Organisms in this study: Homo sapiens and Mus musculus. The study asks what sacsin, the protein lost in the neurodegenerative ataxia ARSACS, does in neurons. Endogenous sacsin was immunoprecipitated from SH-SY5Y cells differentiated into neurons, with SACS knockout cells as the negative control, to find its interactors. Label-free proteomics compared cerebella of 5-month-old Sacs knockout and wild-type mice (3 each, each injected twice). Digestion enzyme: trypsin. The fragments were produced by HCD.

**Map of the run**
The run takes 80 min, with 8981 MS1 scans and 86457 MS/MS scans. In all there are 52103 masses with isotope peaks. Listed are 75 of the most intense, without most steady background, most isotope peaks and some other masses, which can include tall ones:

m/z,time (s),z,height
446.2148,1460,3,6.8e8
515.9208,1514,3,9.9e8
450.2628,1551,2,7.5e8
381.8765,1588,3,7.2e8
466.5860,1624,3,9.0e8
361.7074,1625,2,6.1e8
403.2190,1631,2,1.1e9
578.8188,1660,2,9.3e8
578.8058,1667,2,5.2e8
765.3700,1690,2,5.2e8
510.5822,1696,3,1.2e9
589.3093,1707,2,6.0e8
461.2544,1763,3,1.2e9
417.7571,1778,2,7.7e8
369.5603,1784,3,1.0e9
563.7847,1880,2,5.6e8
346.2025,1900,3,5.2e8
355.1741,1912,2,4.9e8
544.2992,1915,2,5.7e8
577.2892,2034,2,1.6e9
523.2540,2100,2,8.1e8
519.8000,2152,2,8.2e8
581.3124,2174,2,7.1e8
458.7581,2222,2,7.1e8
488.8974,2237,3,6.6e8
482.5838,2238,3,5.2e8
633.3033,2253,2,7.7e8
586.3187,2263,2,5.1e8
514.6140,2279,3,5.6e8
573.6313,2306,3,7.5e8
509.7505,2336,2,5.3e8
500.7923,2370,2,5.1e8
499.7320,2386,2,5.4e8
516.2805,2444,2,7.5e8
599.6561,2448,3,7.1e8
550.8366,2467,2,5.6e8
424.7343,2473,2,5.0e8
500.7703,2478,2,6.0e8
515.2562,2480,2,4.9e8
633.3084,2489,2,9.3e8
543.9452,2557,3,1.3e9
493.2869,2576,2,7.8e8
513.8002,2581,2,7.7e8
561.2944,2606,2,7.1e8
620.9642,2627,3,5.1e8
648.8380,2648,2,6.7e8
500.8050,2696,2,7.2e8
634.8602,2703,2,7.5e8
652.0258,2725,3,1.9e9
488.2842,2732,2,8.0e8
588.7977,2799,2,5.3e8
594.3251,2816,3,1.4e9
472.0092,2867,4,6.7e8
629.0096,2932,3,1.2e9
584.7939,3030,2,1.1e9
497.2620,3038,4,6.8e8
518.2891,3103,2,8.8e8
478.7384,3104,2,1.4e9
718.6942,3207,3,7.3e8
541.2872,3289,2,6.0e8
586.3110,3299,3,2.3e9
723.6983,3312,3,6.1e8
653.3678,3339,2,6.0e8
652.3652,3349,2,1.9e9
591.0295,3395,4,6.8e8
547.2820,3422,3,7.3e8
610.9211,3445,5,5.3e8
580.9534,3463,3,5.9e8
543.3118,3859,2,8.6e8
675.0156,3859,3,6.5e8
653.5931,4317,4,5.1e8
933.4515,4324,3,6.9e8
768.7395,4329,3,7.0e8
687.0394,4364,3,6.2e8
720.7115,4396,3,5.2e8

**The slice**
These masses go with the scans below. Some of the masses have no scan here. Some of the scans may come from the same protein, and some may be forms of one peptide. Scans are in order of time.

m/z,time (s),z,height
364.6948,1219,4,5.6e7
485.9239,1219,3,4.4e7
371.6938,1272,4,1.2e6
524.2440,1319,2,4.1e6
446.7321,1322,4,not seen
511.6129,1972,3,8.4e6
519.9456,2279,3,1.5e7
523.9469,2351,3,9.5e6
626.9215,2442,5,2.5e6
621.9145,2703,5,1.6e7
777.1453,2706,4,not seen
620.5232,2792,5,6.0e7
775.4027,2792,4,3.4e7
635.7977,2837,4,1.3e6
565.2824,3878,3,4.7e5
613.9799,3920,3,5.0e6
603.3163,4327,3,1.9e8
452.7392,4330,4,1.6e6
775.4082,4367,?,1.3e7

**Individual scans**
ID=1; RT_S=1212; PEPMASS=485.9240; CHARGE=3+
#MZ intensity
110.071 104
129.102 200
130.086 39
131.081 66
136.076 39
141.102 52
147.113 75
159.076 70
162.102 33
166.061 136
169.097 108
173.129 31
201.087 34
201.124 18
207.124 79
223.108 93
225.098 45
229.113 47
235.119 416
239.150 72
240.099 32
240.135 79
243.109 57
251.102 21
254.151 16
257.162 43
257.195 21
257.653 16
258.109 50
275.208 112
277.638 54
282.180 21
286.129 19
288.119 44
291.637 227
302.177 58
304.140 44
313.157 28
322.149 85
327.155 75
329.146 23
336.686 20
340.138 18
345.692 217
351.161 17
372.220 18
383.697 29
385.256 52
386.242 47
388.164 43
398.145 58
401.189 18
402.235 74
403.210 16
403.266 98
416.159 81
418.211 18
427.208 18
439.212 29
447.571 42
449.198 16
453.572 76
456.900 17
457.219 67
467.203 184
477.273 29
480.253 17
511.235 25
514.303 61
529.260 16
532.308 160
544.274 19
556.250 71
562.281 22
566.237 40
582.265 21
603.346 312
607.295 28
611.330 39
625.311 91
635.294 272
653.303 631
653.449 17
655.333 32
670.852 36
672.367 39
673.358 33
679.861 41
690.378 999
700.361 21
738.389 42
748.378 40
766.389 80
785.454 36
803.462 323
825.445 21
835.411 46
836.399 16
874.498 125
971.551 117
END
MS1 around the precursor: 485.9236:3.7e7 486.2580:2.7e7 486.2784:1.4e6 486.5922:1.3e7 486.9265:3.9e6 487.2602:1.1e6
Proposed peptide: PHSYPALSAEQKK
Confidence: 99%
Protein: Fructose-bisphosphate aldolase C (Aldoc, P05063)
Matched peaks:
imm. H 110.071
y1-H2O 129.102
y1-NH3 130.086
SA-CO internal 131.081
imm. Y 136.076
PA-CO internal 141.102
y1 147.113
SA internal 159.076
PA internal 169.097
LS-CO internal 173.129
AE internal 201.087
LS internal 201.124
a2 207.124
SY-CO internal 223.108
HS internal 225.098
b2 235.119
EQ-H2O internal 240.099
b4++ 243.109
SY internal 251.102
QK internal 257.162
y2-H2O 257.195
y4-H2O++ 257.653
EQ internal 258.109
y2 275.208
PAL internal 282.180
SAE internal 288.119
b5++ 291.637
y5++ 302.177
b3-H2O 304.140
b3 322.149
b6++ 327.155
AEQ internal 329.146
y6-H2O++ 336.686
y6++ 345.692
b7++ 383.697
y3-H2O 385.256
y3-NH3 386.242
HSY internal 388.164
y7++ 402.235
y3 403.266
b8-H2O++ 418.211
b8++ 427.208
y12+++ 453.572
b4-H2O 467.203
y9-H2O++ 477.273
precursor-NH3+++ 480.253
y4-H2O 514.303
y4 532.308
b5 582.265
y5 603.346
y11++ 611.330
a6 625.311
b6-H2O 635.294
b6 653.303
b12++ 655.333
y12-H2O++ 670.852
y6-H2O 672.367
y6-NH3 673.358
y12++ 679.861
y6 690.378
a7 738.389
b7-H2O 748.378
b7 766.389
y7-H2O 785.454
y7 803.462
b8-H2O 835.411
y8 874.498
y9 971.551

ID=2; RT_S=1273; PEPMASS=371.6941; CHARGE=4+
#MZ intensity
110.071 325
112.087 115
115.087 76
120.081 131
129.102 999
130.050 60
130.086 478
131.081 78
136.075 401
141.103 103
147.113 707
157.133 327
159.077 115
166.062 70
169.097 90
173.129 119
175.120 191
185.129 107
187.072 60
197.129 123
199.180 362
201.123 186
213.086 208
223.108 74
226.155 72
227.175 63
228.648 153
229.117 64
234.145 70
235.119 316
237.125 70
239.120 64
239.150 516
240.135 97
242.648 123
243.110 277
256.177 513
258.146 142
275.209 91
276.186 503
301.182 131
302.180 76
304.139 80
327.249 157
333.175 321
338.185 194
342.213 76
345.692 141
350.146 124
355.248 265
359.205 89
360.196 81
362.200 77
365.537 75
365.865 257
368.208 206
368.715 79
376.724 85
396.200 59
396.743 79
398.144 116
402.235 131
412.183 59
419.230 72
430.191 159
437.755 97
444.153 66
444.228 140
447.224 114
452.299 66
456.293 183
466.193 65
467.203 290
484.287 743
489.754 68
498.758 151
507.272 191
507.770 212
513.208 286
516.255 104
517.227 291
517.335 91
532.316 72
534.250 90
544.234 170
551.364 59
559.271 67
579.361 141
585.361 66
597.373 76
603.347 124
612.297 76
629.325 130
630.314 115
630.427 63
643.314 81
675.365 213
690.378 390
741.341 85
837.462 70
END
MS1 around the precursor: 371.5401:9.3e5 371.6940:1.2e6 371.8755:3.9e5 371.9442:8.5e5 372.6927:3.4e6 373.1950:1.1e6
Relative to scan 1, the neutral mass is about 28.00 Da heavier. The peaks in common include scan 1's y1, y2, y4, y5, y5++, y6, y6++ and y7++. Moved by the same mass: scan 1's b3 to 350.146.
Proposed peptide: PHS[Formyl]YPALSAEQKK
Confidence: 80%
Lower-ranked matches: [Formyl]-PHSYPALSAEQKK, probability 10%
Protein: Fructose-bisphosphate aldolase C (Aldoc, P05063)
Matched peaks (best match):
imm. H 110.071
y1-H2O 129.102
y1-NH3 130.086
imm. Y 136.075
y1 147.113
b2 235.119
y4-NH3++ 258.146
y2 275.209
y5++ 302.180
y6++ 345.692
b3 350.146
y7++ 402.235
y8++ 437.755
b4 513.208
y4 532.316
y5 603.347
y6 690.378

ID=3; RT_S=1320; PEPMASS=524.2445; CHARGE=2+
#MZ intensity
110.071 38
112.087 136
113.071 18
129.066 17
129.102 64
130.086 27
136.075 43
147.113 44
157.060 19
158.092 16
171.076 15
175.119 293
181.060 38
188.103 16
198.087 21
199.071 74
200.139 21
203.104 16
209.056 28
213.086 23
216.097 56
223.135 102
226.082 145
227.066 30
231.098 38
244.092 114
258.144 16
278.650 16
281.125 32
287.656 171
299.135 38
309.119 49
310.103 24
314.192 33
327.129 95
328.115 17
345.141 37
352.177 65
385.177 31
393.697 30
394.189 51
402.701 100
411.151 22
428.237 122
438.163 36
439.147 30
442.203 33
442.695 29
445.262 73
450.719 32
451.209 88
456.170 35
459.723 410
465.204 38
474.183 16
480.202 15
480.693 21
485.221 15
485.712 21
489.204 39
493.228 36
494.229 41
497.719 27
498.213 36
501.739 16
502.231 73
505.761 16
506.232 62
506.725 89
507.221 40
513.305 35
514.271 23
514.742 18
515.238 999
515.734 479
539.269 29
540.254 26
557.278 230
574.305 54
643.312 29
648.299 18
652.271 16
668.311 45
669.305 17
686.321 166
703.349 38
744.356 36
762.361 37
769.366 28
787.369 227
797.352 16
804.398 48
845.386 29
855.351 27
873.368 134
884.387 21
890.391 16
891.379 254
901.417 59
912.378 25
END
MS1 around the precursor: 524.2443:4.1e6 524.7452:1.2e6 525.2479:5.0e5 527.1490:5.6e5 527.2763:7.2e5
Proposed peptide: ENTEENRR
Confidence: 99%
Protein: Fructose-bisphosphate aldolase C (Aldoc, P05063) (or a close relative)
Matched peaks:
imm. R-NH3 112.087
y1-NH3 158.092
y1 175.119
TE-CO internal 203.104
TE-H2O internal 213.086
a2 216.097
b2-H2O 226.082
b2-NH3 227.066
TE internal 231.098
b2 244.092
y4-H2O++ 278.650
y4++ 287.656
y2-NH3 314.192
b3-H2O 327.129
b3-NH3 328.115
b3 345.141
y5++ 352.177
y6-H2O++ 393.697
y6-NH3++ 394.189
y6++ 402.701
y3-NH3 428.237
y3 445.262
y7-H2O++ 450.719
y7-NH3++ 451.209
b4-H2O 456.170
y7++ 459.723
b4 474.183
precursor-H2O++ 515.238
precursor-NH3++ 515.734
y4-NH3 557.278
y4 574.305
y5-NH3 686.321
y5 703.349
y6-NH3 787.369
y6 804.398
b7-H2O 855.351
b7 873.368
y7-NH3 901.417

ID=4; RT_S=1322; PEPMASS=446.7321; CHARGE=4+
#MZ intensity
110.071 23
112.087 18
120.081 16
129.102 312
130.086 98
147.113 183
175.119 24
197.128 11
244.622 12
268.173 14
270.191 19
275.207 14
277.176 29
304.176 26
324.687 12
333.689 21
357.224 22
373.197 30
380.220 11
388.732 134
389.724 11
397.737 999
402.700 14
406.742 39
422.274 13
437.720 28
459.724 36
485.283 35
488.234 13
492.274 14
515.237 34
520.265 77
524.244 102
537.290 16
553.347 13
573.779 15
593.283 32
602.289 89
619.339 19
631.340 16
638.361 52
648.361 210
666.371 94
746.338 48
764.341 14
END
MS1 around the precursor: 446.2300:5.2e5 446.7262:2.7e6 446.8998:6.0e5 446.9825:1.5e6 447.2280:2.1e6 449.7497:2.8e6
Proposed peptide: RLSQ[Ammonia-loss]IGVENTEENRR
Confidence: 30%
Protein: Fructose-bisphosphate aldolase C (Aldoc, P05063), if the peptide is right
Matched peaks:
imm. R-NH3 112.087
y1 175.119
b2 270.191
b3 357.224
y6++ 402.700
y7++ 459.724
y8-H2O++ 515.237
y8++ 524.244
y9++ 573.779
y10-H2O++ 593.283
y10++ 602.289
b6 638.361

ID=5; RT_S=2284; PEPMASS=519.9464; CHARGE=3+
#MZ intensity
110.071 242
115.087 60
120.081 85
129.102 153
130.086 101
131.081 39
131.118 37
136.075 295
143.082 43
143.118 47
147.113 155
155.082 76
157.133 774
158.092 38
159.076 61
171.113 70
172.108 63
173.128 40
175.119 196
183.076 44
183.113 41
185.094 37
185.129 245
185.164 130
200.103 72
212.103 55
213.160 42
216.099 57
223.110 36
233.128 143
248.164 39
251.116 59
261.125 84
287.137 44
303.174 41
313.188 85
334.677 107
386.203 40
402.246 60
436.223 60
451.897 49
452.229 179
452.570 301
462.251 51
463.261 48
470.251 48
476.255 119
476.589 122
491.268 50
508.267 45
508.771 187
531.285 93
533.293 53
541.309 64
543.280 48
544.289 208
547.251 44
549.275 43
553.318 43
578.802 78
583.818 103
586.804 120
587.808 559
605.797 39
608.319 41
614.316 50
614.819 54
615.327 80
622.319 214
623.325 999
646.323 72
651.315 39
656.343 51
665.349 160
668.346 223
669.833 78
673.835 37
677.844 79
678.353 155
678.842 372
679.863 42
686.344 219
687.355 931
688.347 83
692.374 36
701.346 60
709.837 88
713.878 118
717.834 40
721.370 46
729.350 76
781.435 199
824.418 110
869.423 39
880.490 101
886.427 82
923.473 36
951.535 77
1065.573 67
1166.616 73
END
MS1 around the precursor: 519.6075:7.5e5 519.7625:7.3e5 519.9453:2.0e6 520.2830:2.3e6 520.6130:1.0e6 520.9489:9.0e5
Proposed peptide: ALQASALNAW[Oxidation]RGQR
Confidence: 70%
Protein: Fructose-bisphosphate aldolase C (Aldoc, P05063), if the peptide is right
Matched peaks:
AS-CO internal 131.081
a2 157.133
y1-NH3 158.092
AS internal 159.076
QA-CO internal 172.108
y1 175.119
b2 185.129
QA internal 200.103
QAS internal 287.137
y2 303.174
b3 313.188
SALN internal 386.203
y7++ 452.229
y8++ 508.771
y9++ 544.289
y10-H2O++ 578.802
y10++ 587.808
y11-H2O++ 614.316
y11-NH3++ 614.819
y11++ 623.325
y12-H2O++ 678.353
y12-NH3++ 678.842
y12++ 687.355
y5-NH3 701.346
y7-NH3 886.427

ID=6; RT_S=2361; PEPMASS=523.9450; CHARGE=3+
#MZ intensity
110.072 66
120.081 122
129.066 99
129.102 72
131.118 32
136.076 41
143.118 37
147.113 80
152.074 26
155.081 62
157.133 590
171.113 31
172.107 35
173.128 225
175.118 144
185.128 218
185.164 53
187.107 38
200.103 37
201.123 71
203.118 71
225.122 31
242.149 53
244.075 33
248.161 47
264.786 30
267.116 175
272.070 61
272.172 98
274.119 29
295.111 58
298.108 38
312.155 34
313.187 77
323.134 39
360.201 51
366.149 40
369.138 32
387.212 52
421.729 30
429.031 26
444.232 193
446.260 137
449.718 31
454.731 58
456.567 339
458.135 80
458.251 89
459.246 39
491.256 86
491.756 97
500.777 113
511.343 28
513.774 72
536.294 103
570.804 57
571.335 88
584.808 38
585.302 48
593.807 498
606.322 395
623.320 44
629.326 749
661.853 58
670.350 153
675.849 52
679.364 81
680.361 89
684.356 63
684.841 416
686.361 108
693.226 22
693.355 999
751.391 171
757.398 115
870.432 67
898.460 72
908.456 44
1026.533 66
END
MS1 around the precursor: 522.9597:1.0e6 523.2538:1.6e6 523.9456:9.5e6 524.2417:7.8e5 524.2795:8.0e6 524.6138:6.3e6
Proposed peptide: ALQAS[Formyl]ALNAWRGQR
Confidence: 90%
Protein: Fructose-bisphosphate aldolase C (Aldoc, P05063)
Matched peaks:
a2 157.133
QA-CO internal 172.107
y1 175.118
b2 185.128
QA internal 200.103
LQ internal 242.149
b3 313.187
y3 360.201
y6++ 387.212
y7++ 444.232
y8++ 500.777
y9++ 536.294
y10-H2O++ 584.808
y10++ 593.807
y11++ 629.326
y12-H2O++ 684.356
y12-NH3++ 684.841
y12++ 693.355
y7-NH3 870.432

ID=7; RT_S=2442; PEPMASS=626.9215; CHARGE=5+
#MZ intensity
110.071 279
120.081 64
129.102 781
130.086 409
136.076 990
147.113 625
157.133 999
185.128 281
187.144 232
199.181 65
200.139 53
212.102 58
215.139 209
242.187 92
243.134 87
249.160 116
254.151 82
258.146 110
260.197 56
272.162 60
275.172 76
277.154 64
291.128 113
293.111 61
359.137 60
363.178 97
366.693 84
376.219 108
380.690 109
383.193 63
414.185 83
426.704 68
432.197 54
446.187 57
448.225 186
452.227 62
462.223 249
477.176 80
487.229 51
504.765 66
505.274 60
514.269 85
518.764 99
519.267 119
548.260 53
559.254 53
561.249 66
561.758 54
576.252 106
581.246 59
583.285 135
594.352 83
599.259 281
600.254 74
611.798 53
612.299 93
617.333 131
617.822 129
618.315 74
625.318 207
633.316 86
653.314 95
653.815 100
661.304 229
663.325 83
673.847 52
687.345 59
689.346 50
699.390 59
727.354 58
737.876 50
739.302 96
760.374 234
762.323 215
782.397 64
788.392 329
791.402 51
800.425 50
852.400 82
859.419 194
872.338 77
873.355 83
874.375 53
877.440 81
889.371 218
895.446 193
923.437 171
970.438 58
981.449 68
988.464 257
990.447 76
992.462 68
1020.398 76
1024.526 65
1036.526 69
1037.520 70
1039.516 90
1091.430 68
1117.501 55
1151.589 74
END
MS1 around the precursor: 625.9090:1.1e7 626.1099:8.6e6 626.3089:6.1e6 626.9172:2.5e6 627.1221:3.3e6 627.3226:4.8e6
Proposed peptide: ALSDHHVYLEGTLLKPNM[Oxidation]VTP[Oxidation]GHAC[Carbamidomethyl]PIK
Confidence: 70%
Protein: Fructose-bisphosphate aldolase C (Aldoc, P05063), if the peptide is right
Matched peaks:
imm. H 110.071
y1-H2O 129.102
y1-NH3 130.086
imm. Y 136.076
y1 147.113
a2 157.133
b2 185.128
TL-CO internal 187.144
PN internal 212.102
TL internal 215.139
y2-H2O 242.187
LE internal 243.134
YL-CO internal 249.160
b3-H2O 254.151
y2 260.197
b3 272.162
YL internal 277.154
PNM[Oxidation] internal 359.137
b7++ 380.690
y7-NH3++ 383.193
y8++ 448.225
b8++ 462.223
b9++ 518.764
b9++ 13C 519.267
PNM[Oxidation]VT internal 559.254
b10++ 583.285
b11++ 611.798
b12-H2O++ 653.314
b12-H2O++ 13C 653.815
b6 661.304
y13++ 727.354
b7 760.374
y7 782.397
y14++ 791.402
y8 895.446
b8 923.437
b9 1036.526
b9 13C 1037.520
y19-NH3++ 1039.516

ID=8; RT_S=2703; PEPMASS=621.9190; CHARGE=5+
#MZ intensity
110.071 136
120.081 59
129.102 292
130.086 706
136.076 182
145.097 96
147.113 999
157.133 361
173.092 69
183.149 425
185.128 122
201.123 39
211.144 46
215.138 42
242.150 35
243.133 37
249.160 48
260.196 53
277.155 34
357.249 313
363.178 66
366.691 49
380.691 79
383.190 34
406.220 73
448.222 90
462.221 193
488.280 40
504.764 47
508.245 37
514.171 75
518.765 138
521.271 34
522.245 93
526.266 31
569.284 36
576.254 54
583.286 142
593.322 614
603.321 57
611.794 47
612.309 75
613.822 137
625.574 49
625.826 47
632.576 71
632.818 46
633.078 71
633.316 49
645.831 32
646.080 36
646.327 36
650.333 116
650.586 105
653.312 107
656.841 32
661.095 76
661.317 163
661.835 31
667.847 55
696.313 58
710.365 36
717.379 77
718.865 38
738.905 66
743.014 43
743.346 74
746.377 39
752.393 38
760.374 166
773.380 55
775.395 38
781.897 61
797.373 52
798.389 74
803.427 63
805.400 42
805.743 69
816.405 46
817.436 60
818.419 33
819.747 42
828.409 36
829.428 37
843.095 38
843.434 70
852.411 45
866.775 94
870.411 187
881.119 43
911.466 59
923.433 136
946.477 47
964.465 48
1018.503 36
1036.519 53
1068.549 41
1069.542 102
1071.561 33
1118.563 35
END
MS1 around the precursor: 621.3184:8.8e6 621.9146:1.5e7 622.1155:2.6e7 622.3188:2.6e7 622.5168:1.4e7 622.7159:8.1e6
Proposed peptide: ALSDHHVYLEGTLLKPNM[Oxidation]VTPGHAC[Trioxidation]PIK
Confidence: 85%
Protein: Fructose-bisphosphate aldolase C (Aldoc, P05063)
Matched peaks:
imm. H 110.071
y1-H2O 129.102
y1-NH3 130.086
imm. Y 136.076
y1 147.113
a2 157.133
PI-CO internal 183.149
b2 185.128
LS internal 201.123
PI internal 211.144
TL internal 215.138
LE internal 243.133
YL-CO internal 249.160
y2 260.196
YL internal 277.155
y3 357.249
PGHA internal 363.178
b7++ 380.691
b8++ 462.221
y4 508.245
PGHAC[Trioxidation] internal 514.171
b9++ 518.765
b10++ 583.286
b11++ 611.794
b12-H2O++ 653.312
b13++ 718.865
b7 760.374
b14++ 775.395
b23+++ 843.095
b23+++ 13C 843.434
b24+++ 866.775
y8 870.411
b8 923.433
b18++ 1018.503
b9 1036.519
b20++ 1118.563

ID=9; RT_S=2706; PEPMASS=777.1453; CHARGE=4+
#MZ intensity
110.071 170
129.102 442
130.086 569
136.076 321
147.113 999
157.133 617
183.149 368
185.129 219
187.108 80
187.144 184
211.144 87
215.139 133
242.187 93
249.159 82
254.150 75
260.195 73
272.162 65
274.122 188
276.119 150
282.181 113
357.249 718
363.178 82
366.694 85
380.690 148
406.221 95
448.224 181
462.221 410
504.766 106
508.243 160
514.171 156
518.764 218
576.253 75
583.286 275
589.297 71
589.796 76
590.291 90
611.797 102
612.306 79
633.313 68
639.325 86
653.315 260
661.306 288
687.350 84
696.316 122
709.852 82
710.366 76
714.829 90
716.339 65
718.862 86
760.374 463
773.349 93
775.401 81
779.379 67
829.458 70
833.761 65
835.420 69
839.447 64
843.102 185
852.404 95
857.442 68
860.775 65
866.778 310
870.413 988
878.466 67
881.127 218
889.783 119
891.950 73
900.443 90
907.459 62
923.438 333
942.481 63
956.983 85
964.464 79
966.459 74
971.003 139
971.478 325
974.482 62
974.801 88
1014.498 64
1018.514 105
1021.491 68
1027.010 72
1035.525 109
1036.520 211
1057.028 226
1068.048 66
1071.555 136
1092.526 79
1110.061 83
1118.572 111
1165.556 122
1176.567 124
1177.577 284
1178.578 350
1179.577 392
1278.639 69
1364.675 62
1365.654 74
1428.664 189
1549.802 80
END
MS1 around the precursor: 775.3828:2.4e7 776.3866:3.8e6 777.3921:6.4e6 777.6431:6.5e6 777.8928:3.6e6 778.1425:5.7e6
The same neutral mass as scan 8, at another charge and at about the same time. The peaks in common include that scan's b20++, b23+++, b24+++, y1, y2, y3, y4 and y8.
Proposed peptide: ALSDHHVYLEGTLLKPNM[Oxidation]VTPGHAC[Trioxidation]PIK
Confidence: 85%
Protein: Fructose-bisphosphate aldolase C (Aldoc, P05063)
Matched peaks:
imm. H 110.071
y1-H2O 129.102
y1-NH3 130.086
imm. Y 136.076
y1 147.113
a2 157.133
PI-CO internal 183.149
b2 185.129
TL-CO internal 187.144
PI internal 211.144
TL internal 215.139
y2-H2O 242.187
b3-H2O 254.150
y2 260.195
b3 272.162
y3 357.249
PGHA internal 363.178
b7++ 380.690
b8++ 462.221
y4 508.243
PGHAC[Trioxidation] internal 514.171
b9++ 518.764
b10++ 583.286
b11++ 611.797
a6 633.313
b12-H2O++ 653.315
b6 661.306
b13-H2O++ 709.852
y13++ 714.829
y6 716.339
b13++ 718.862
b7 760.374
y7 773.349
b14++ 775.401
y15++ 835.420
b15++ 839.447
b23+++ 843.102
b24+++ 866.778
y8 870.413
b8 923.438
y17++ 942.481
y18++ 971.003
y26+++ 974.482
b18++ 1018.514
y19-NH3++ 1027.010
y19++ 1035.525
b9 1036.520
b19++ 1068.048
b20-NH3++ 1110.061
b20++ 1118.572
b10 1165.556
y13 1428.664
b14 1549.802

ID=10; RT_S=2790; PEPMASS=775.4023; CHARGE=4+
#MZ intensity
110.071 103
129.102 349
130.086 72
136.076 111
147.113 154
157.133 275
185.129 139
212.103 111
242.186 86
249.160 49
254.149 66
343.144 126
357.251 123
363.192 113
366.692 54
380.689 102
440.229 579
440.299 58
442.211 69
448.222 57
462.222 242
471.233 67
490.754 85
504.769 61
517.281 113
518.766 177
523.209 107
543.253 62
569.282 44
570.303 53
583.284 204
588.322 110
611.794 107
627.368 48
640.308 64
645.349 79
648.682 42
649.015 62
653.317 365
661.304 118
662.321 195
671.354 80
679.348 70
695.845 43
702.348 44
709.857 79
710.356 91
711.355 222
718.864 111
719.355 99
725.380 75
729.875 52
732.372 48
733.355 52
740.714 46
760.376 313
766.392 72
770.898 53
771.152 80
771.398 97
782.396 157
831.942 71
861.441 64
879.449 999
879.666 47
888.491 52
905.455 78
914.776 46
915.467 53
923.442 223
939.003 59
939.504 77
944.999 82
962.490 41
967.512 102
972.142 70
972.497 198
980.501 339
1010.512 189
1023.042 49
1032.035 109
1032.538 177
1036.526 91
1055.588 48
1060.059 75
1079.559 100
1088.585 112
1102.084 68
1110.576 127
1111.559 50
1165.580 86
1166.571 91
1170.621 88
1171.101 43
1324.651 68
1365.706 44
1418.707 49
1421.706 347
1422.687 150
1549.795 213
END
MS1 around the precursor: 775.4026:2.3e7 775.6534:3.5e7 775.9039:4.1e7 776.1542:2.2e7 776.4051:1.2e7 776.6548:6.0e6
Relative to scan 9, the neutral mass is about 6.97 Da lighter. The peaks in common include scan 9's b9++, b10, b10++, b11++, b13++, b14, y1 and y3. Shifted by that mass, divided by the ion's charge: that scan's y13 to 1421.706, y13++ to 711.355, y15++ to 831.942, y17++ to 939.003, y18++ to 967.512.
Proposed peptide: ALSDHHVYLEGTLLKPNMVTPGHAC[Carbamidomethyl]PIK
Confidence: 99%
Protein: Fructose-bisphosphate aldolase C (Aldoc, P05063)
Matched peaks:
imm. H 110.071
y1-H2O 129.102
y1-NH3 130.086
imm. Y 136.076
y1 147.113
a2 157.133
b2 185.129
PN internal 212.103
y2-H2O 242.186
b3-H2O 254.149
PNM internal 343.144
y3 357.251
y6++ 363.192
b7++ 380.689
y8++ 440.229
PNMV internal 442.211
b8++ 462.222
y9++ 490.754
y4 517.281
b9++ 518.766
PGHAC[Carbamidomethyl] internal 523.209
b10++ 583.284
y5 588.322
b11++ 611.794
PNMVTP internal 640.308
y18+++ 645.349
b12-H2O++ 653.317
b6 661.304
b12++ 662.321
y13-H2O++ 702.348
b13-H2O++ 709.857
b13-H2O++ 13C 710.356
y13++ 711.355
b13++ 718.864
y6 725.380
b20+++ 740.714
b7 760.376
b14-H2O++ 766.392
precursor-H2O++++ 770.898
precursor-NH3++++ 771.152
precursor-NH3++++ 13C 771.398
y7 782.396
y15++ 831.942
b24+++ 861.441
y8 879.449
y16++ 888.491
b25+++ 914.776
b8 923.442
y17++ 939.003
y17++ 13C 939.504
b17++ 944.999
y9-H2O 962.490
y18++ 967.512
y9 980.501
b18++ 1010.512
y19-H2O++ 1023.042
y19++ 1032.035
y19++ 13C 1032.538
b9 1036.526
b19++ 1060.059
y10 1079.559
y20++ 1088.585
b20-NH3++ 1102.084
b20++ 1110.576
b10 1165.580
y12 1324.651
b13-H2O 1418.707
y13 1421.706
b14 1549.795

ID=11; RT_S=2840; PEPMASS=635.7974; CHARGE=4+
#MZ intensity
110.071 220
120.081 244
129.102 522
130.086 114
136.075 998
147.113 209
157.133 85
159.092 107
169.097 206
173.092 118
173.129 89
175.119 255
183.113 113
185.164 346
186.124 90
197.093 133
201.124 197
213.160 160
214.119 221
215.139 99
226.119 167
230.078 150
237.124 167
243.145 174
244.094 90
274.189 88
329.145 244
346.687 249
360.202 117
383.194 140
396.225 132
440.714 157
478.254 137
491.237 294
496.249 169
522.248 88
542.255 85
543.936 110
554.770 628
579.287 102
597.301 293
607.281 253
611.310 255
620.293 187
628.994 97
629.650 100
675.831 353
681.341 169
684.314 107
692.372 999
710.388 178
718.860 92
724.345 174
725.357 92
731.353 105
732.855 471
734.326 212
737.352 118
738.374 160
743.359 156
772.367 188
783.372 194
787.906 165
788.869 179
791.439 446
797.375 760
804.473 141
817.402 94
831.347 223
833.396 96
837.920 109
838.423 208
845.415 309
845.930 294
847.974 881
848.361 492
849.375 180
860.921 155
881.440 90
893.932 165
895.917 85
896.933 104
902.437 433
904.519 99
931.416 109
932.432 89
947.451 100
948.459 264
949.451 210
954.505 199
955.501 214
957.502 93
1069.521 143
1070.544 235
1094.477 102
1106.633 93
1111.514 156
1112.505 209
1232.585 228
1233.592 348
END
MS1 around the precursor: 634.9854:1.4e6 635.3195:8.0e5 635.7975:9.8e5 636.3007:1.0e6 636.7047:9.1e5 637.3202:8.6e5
Proposed peptide: NRINNMHLDIENEVNNEMANR
Confidence: 99%
Protein: CYFIP-related Rac1 interactor A (Cyria, Q8BHZ0)
Matched peaks:
imm. H 110.071
y1 175.119
y3 360.202
b7++ 440.714
y4 491.237
b9++ 554.770
b10++ 611.310
y5 620.293
b11++ 675.831
b12-NH3++ 724.345
b6-H2O 725.357
b12++ 732.855
y6 734.326
b6 743.359
b13-NH3++ 788.869
b13++ 797.375
y7-NH3 831.347
b14-H2O++ 837.920
b14-H2O++ 13C 838.423
y7 848.361
y8 947.451

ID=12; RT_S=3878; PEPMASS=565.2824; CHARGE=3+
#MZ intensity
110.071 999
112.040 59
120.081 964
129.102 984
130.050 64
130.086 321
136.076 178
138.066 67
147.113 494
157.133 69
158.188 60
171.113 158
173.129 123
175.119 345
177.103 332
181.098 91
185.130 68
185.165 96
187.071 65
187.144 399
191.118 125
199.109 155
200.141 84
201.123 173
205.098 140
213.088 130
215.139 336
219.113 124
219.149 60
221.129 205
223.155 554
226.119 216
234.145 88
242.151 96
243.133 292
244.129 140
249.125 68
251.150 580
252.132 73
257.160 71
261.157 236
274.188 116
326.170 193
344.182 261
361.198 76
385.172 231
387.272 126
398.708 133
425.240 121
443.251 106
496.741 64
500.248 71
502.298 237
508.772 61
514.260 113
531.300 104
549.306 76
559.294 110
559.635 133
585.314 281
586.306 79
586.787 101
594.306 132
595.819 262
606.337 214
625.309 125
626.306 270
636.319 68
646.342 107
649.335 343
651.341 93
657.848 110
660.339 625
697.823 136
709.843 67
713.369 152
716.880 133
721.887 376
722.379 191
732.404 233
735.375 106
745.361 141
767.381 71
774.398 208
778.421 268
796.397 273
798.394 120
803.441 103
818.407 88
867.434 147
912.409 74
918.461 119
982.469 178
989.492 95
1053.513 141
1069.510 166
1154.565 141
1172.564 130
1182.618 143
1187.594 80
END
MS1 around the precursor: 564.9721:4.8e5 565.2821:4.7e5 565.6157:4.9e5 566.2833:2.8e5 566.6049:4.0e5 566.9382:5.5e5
Proposed peptide: IETVPTADAFM[Oxidation]DLVR
Confidence: 90%
Protein: Excitatory amino acid transporter 4 (Slc1a6, O35544)
Matched peaks:
imm. F 120.081
y1 175.119
a2 215.139
b2 243.133
y2-NH3 257.160
y2 274.188
b3-H2O 326.170
b3 344.182
PTAD internal 385.172
y3 387.272
y6++ 398.708
b4-H2O 425.240
b4 443.251
y4 502.298
y11-CH4SO++ 594.306
y11++ 626.306
y5 649.335
y6-CH4SO 732.404
y6 796.397
y7-CH4SO 803.441
y7 867.434
y8 982.469
y9 1053.513

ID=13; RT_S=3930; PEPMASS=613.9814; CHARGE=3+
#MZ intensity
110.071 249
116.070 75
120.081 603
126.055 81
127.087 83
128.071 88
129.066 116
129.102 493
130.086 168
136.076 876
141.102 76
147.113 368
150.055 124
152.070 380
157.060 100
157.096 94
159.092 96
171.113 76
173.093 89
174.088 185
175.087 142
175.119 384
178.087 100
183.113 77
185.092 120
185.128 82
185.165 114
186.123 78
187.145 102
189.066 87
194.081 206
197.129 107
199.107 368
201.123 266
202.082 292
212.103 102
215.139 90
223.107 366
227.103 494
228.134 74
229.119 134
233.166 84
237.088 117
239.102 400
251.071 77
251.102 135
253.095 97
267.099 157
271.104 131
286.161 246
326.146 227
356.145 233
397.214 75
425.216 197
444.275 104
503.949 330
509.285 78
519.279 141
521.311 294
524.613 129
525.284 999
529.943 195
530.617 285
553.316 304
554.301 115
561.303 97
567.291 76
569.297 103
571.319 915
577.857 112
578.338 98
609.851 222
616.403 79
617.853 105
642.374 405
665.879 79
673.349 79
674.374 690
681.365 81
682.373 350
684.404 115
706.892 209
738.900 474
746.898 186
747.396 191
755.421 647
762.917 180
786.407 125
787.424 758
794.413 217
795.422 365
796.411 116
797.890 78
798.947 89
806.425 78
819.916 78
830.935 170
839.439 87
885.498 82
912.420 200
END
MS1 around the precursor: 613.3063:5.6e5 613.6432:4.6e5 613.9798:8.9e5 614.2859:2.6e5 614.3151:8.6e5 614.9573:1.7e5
Proposed peptide: YSPEEIAM[Dioxidation]ATVTALRR
Confidence: 40%
Protein: Fructose-bisphosphate aldolase C (Aldoc, P05063), if the peptide is right
Matched peaks:
imm. Y 136.076
y1 175.119
a2 223.107
b2 251.102
y8++ 444.275
y14+++ 530.617
y10++ 561.303
y11++ 617.853
y12++ 682.373
y13++ 746.898
y13++ 13C 747.396
y14-H2O++ 786.407
y14++ 795.422

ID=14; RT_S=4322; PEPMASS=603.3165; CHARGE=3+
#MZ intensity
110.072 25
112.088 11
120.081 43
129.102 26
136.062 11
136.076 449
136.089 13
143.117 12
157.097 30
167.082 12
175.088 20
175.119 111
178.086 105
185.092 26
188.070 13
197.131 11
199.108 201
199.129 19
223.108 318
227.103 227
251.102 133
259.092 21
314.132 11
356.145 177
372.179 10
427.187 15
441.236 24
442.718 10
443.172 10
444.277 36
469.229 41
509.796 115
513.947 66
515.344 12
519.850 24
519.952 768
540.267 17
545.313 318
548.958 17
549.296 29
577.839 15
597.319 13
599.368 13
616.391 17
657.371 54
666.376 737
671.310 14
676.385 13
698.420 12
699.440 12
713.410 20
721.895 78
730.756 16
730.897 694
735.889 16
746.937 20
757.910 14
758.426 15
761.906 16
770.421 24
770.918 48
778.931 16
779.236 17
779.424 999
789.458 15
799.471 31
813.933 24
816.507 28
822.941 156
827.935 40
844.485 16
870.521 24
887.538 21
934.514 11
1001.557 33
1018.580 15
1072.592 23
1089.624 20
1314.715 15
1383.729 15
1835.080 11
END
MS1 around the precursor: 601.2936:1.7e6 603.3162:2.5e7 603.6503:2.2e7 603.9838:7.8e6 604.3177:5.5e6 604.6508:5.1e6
Proposed peptide: YSPEEIAMATVTALRR
Confidence: 99%
Protein: Fructose-bisphosphate aldolase C (Aldoc, P05063)
Matched peaks:
imm. R-NH3 112.088
imm. Y 136.076
SP-CO internal 157.097
SP-H2O internal 167.082
y1 175.119
SP internal 185.092
PE-CO internal 199.108
a2 223.108
PE internal 227.103
b2 251.102
EE internal 259.092
PEE internal 356.145
EEI internal 372.179
y8++ 444.277
PEEI internal 469.229
y9++ 509.796
y4 515.344
y14+++ 519.952
PEEIA internal 540.267
y10++ 545.313
precursor-H2O+++ 597.319
y5-NH3 599.368
y5 616.391
y12-H2O++ 657.371
y12++ 666.376
PEEIAM internal 671.310
y13-H2O++ 721.895
y13++ 730.897
y14-H2O++ 770.421
y14-NH3++ 770.918
y14++ 779.424
y7-NH3 799.471
y15-H2O++ 813.933
y7 816.507
y15++ 822.941
y8-NH3 870.521
y8 887.538
y9-NH3 1001.557
y9 1018.580
y10-NH3 1072.592
y10 1089.624
y12-NH3 1314.715

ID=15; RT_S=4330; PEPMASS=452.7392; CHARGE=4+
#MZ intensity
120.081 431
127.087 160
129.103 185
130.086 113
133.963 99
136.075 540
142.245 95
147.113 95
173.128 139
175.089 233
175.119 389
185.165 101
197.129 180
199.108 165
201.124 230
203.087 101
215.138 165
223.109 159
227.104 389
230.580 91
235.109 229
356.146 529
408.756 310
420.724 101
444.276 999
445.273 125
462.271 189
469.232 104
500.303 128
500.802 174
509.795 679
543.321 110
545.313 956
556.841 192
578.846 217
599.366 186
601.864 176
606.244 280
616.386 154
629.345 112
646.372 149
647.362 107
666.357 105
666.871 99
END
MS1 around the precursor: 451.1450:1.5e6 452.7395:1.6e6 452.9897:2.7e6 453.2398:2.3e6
The same neutral mass as scan 14, at another charge and at about the same time. The peaks in common include that scan's y1, y5, y8++, y9++ and y10++.
Proposed peptide: YSPEEIAMATVTALRR
Confidence: 90%
Protein: Fructose-bisphosphate aldolase C (Aldoc, P05063)
Matched peaks:
imm. Y 136.075
TV-CO internal 173.128
AM-CO internal 175.089
y1 175.119
PE-CO internal 199.108
TV internal 201.124
AM internal 203.087
a2 223.109
PE internal 227.104
PEE internal 356.146
y7++ 408.756
y8++ 444.276
PEEI internal 469.232
y9++ 509.795
y10++ 545.313
y5-NH3 599.366
b5 606.244
y5 616.386

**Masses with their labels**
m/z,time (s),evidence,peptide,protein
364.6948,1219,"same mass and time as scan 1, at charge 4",PHSYPALSAEQKK,Aldoc
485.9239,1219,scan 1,PHSYPALSAEQKK,Aldoc
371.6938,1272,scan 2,PHS[Formyl]YPALSAEQKK (site uncertain),Aldoc
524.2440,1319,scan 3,ENTEENRR,Aldoc (or a close relative)
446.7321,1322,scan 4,RLSQ[Ammonia-loss]IGVENTEENRR (only a guess),"Aldoc, if the peptide is right"
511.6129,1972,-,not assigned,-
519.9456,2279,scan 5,ALQASALNAW[Oxidation]RGQR (uncertain),"Aldoc, if the peptide is right"
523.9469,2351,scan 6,ALQAS[Formyl]ALNAWRGQR,Aldoc
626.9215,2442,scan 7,ALSDHHVYLEGTLLKPNM[Oxidation]VTP[Oxidation]GHAC[Carbamidomethyl]PIK (uncertain),"Aldoc, if the peptide is right"
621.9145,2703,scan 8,ALSDHHVYLEGTLLKPNM[Oxidation]VTPGHAC[Trioxidation]PIK,Aldoc
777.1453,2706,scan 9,ALSDHHVYLEGTLLKPNM[Oxidation]VTPGHAC[Trioxidation]PIK,Aldoc
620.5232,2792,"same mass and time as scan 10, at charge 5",ALSDHHVYLEGTLLKPNMVTPGHAC[Carbamidomethyl]PIK,Aldoc
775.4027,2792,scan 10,ALSDHHVYLEGTLLKPNMVTPGHAC[Carbamidomethyl]PIK,Aldoc
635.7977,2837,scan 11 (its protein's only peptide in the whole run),NRINNMHLDIENEVNNEMANR,Cyria (rests on one peptide)
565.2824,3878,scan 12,IETVPTADAFM[Oxidation]DLVR,Slc1a6
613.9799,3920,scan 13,YSPEEIAM[Dioxidation]ATVTALRR (only a guess),"Aldoc, if the peptide is right"
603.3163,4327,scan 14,YSPEEIAMATVTALRR,Aldoc
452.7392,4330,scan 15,YSPEEIAMATVTALRR,Aldoc
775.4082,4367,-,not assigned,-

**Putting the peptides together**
- Scans 1, 2, 3, 6, 8, 9, 10, 14 and 15: 5 peptides of Fructose-bisphosphate aldolase C (Aldoc, P05063). These scans cover residues 2-14, 50-57, 216-259 and 305-318 of its 363 residues. 1 of the peptides could also come from a close relative. Scans 4, 5, 7 and 13 may belong here too.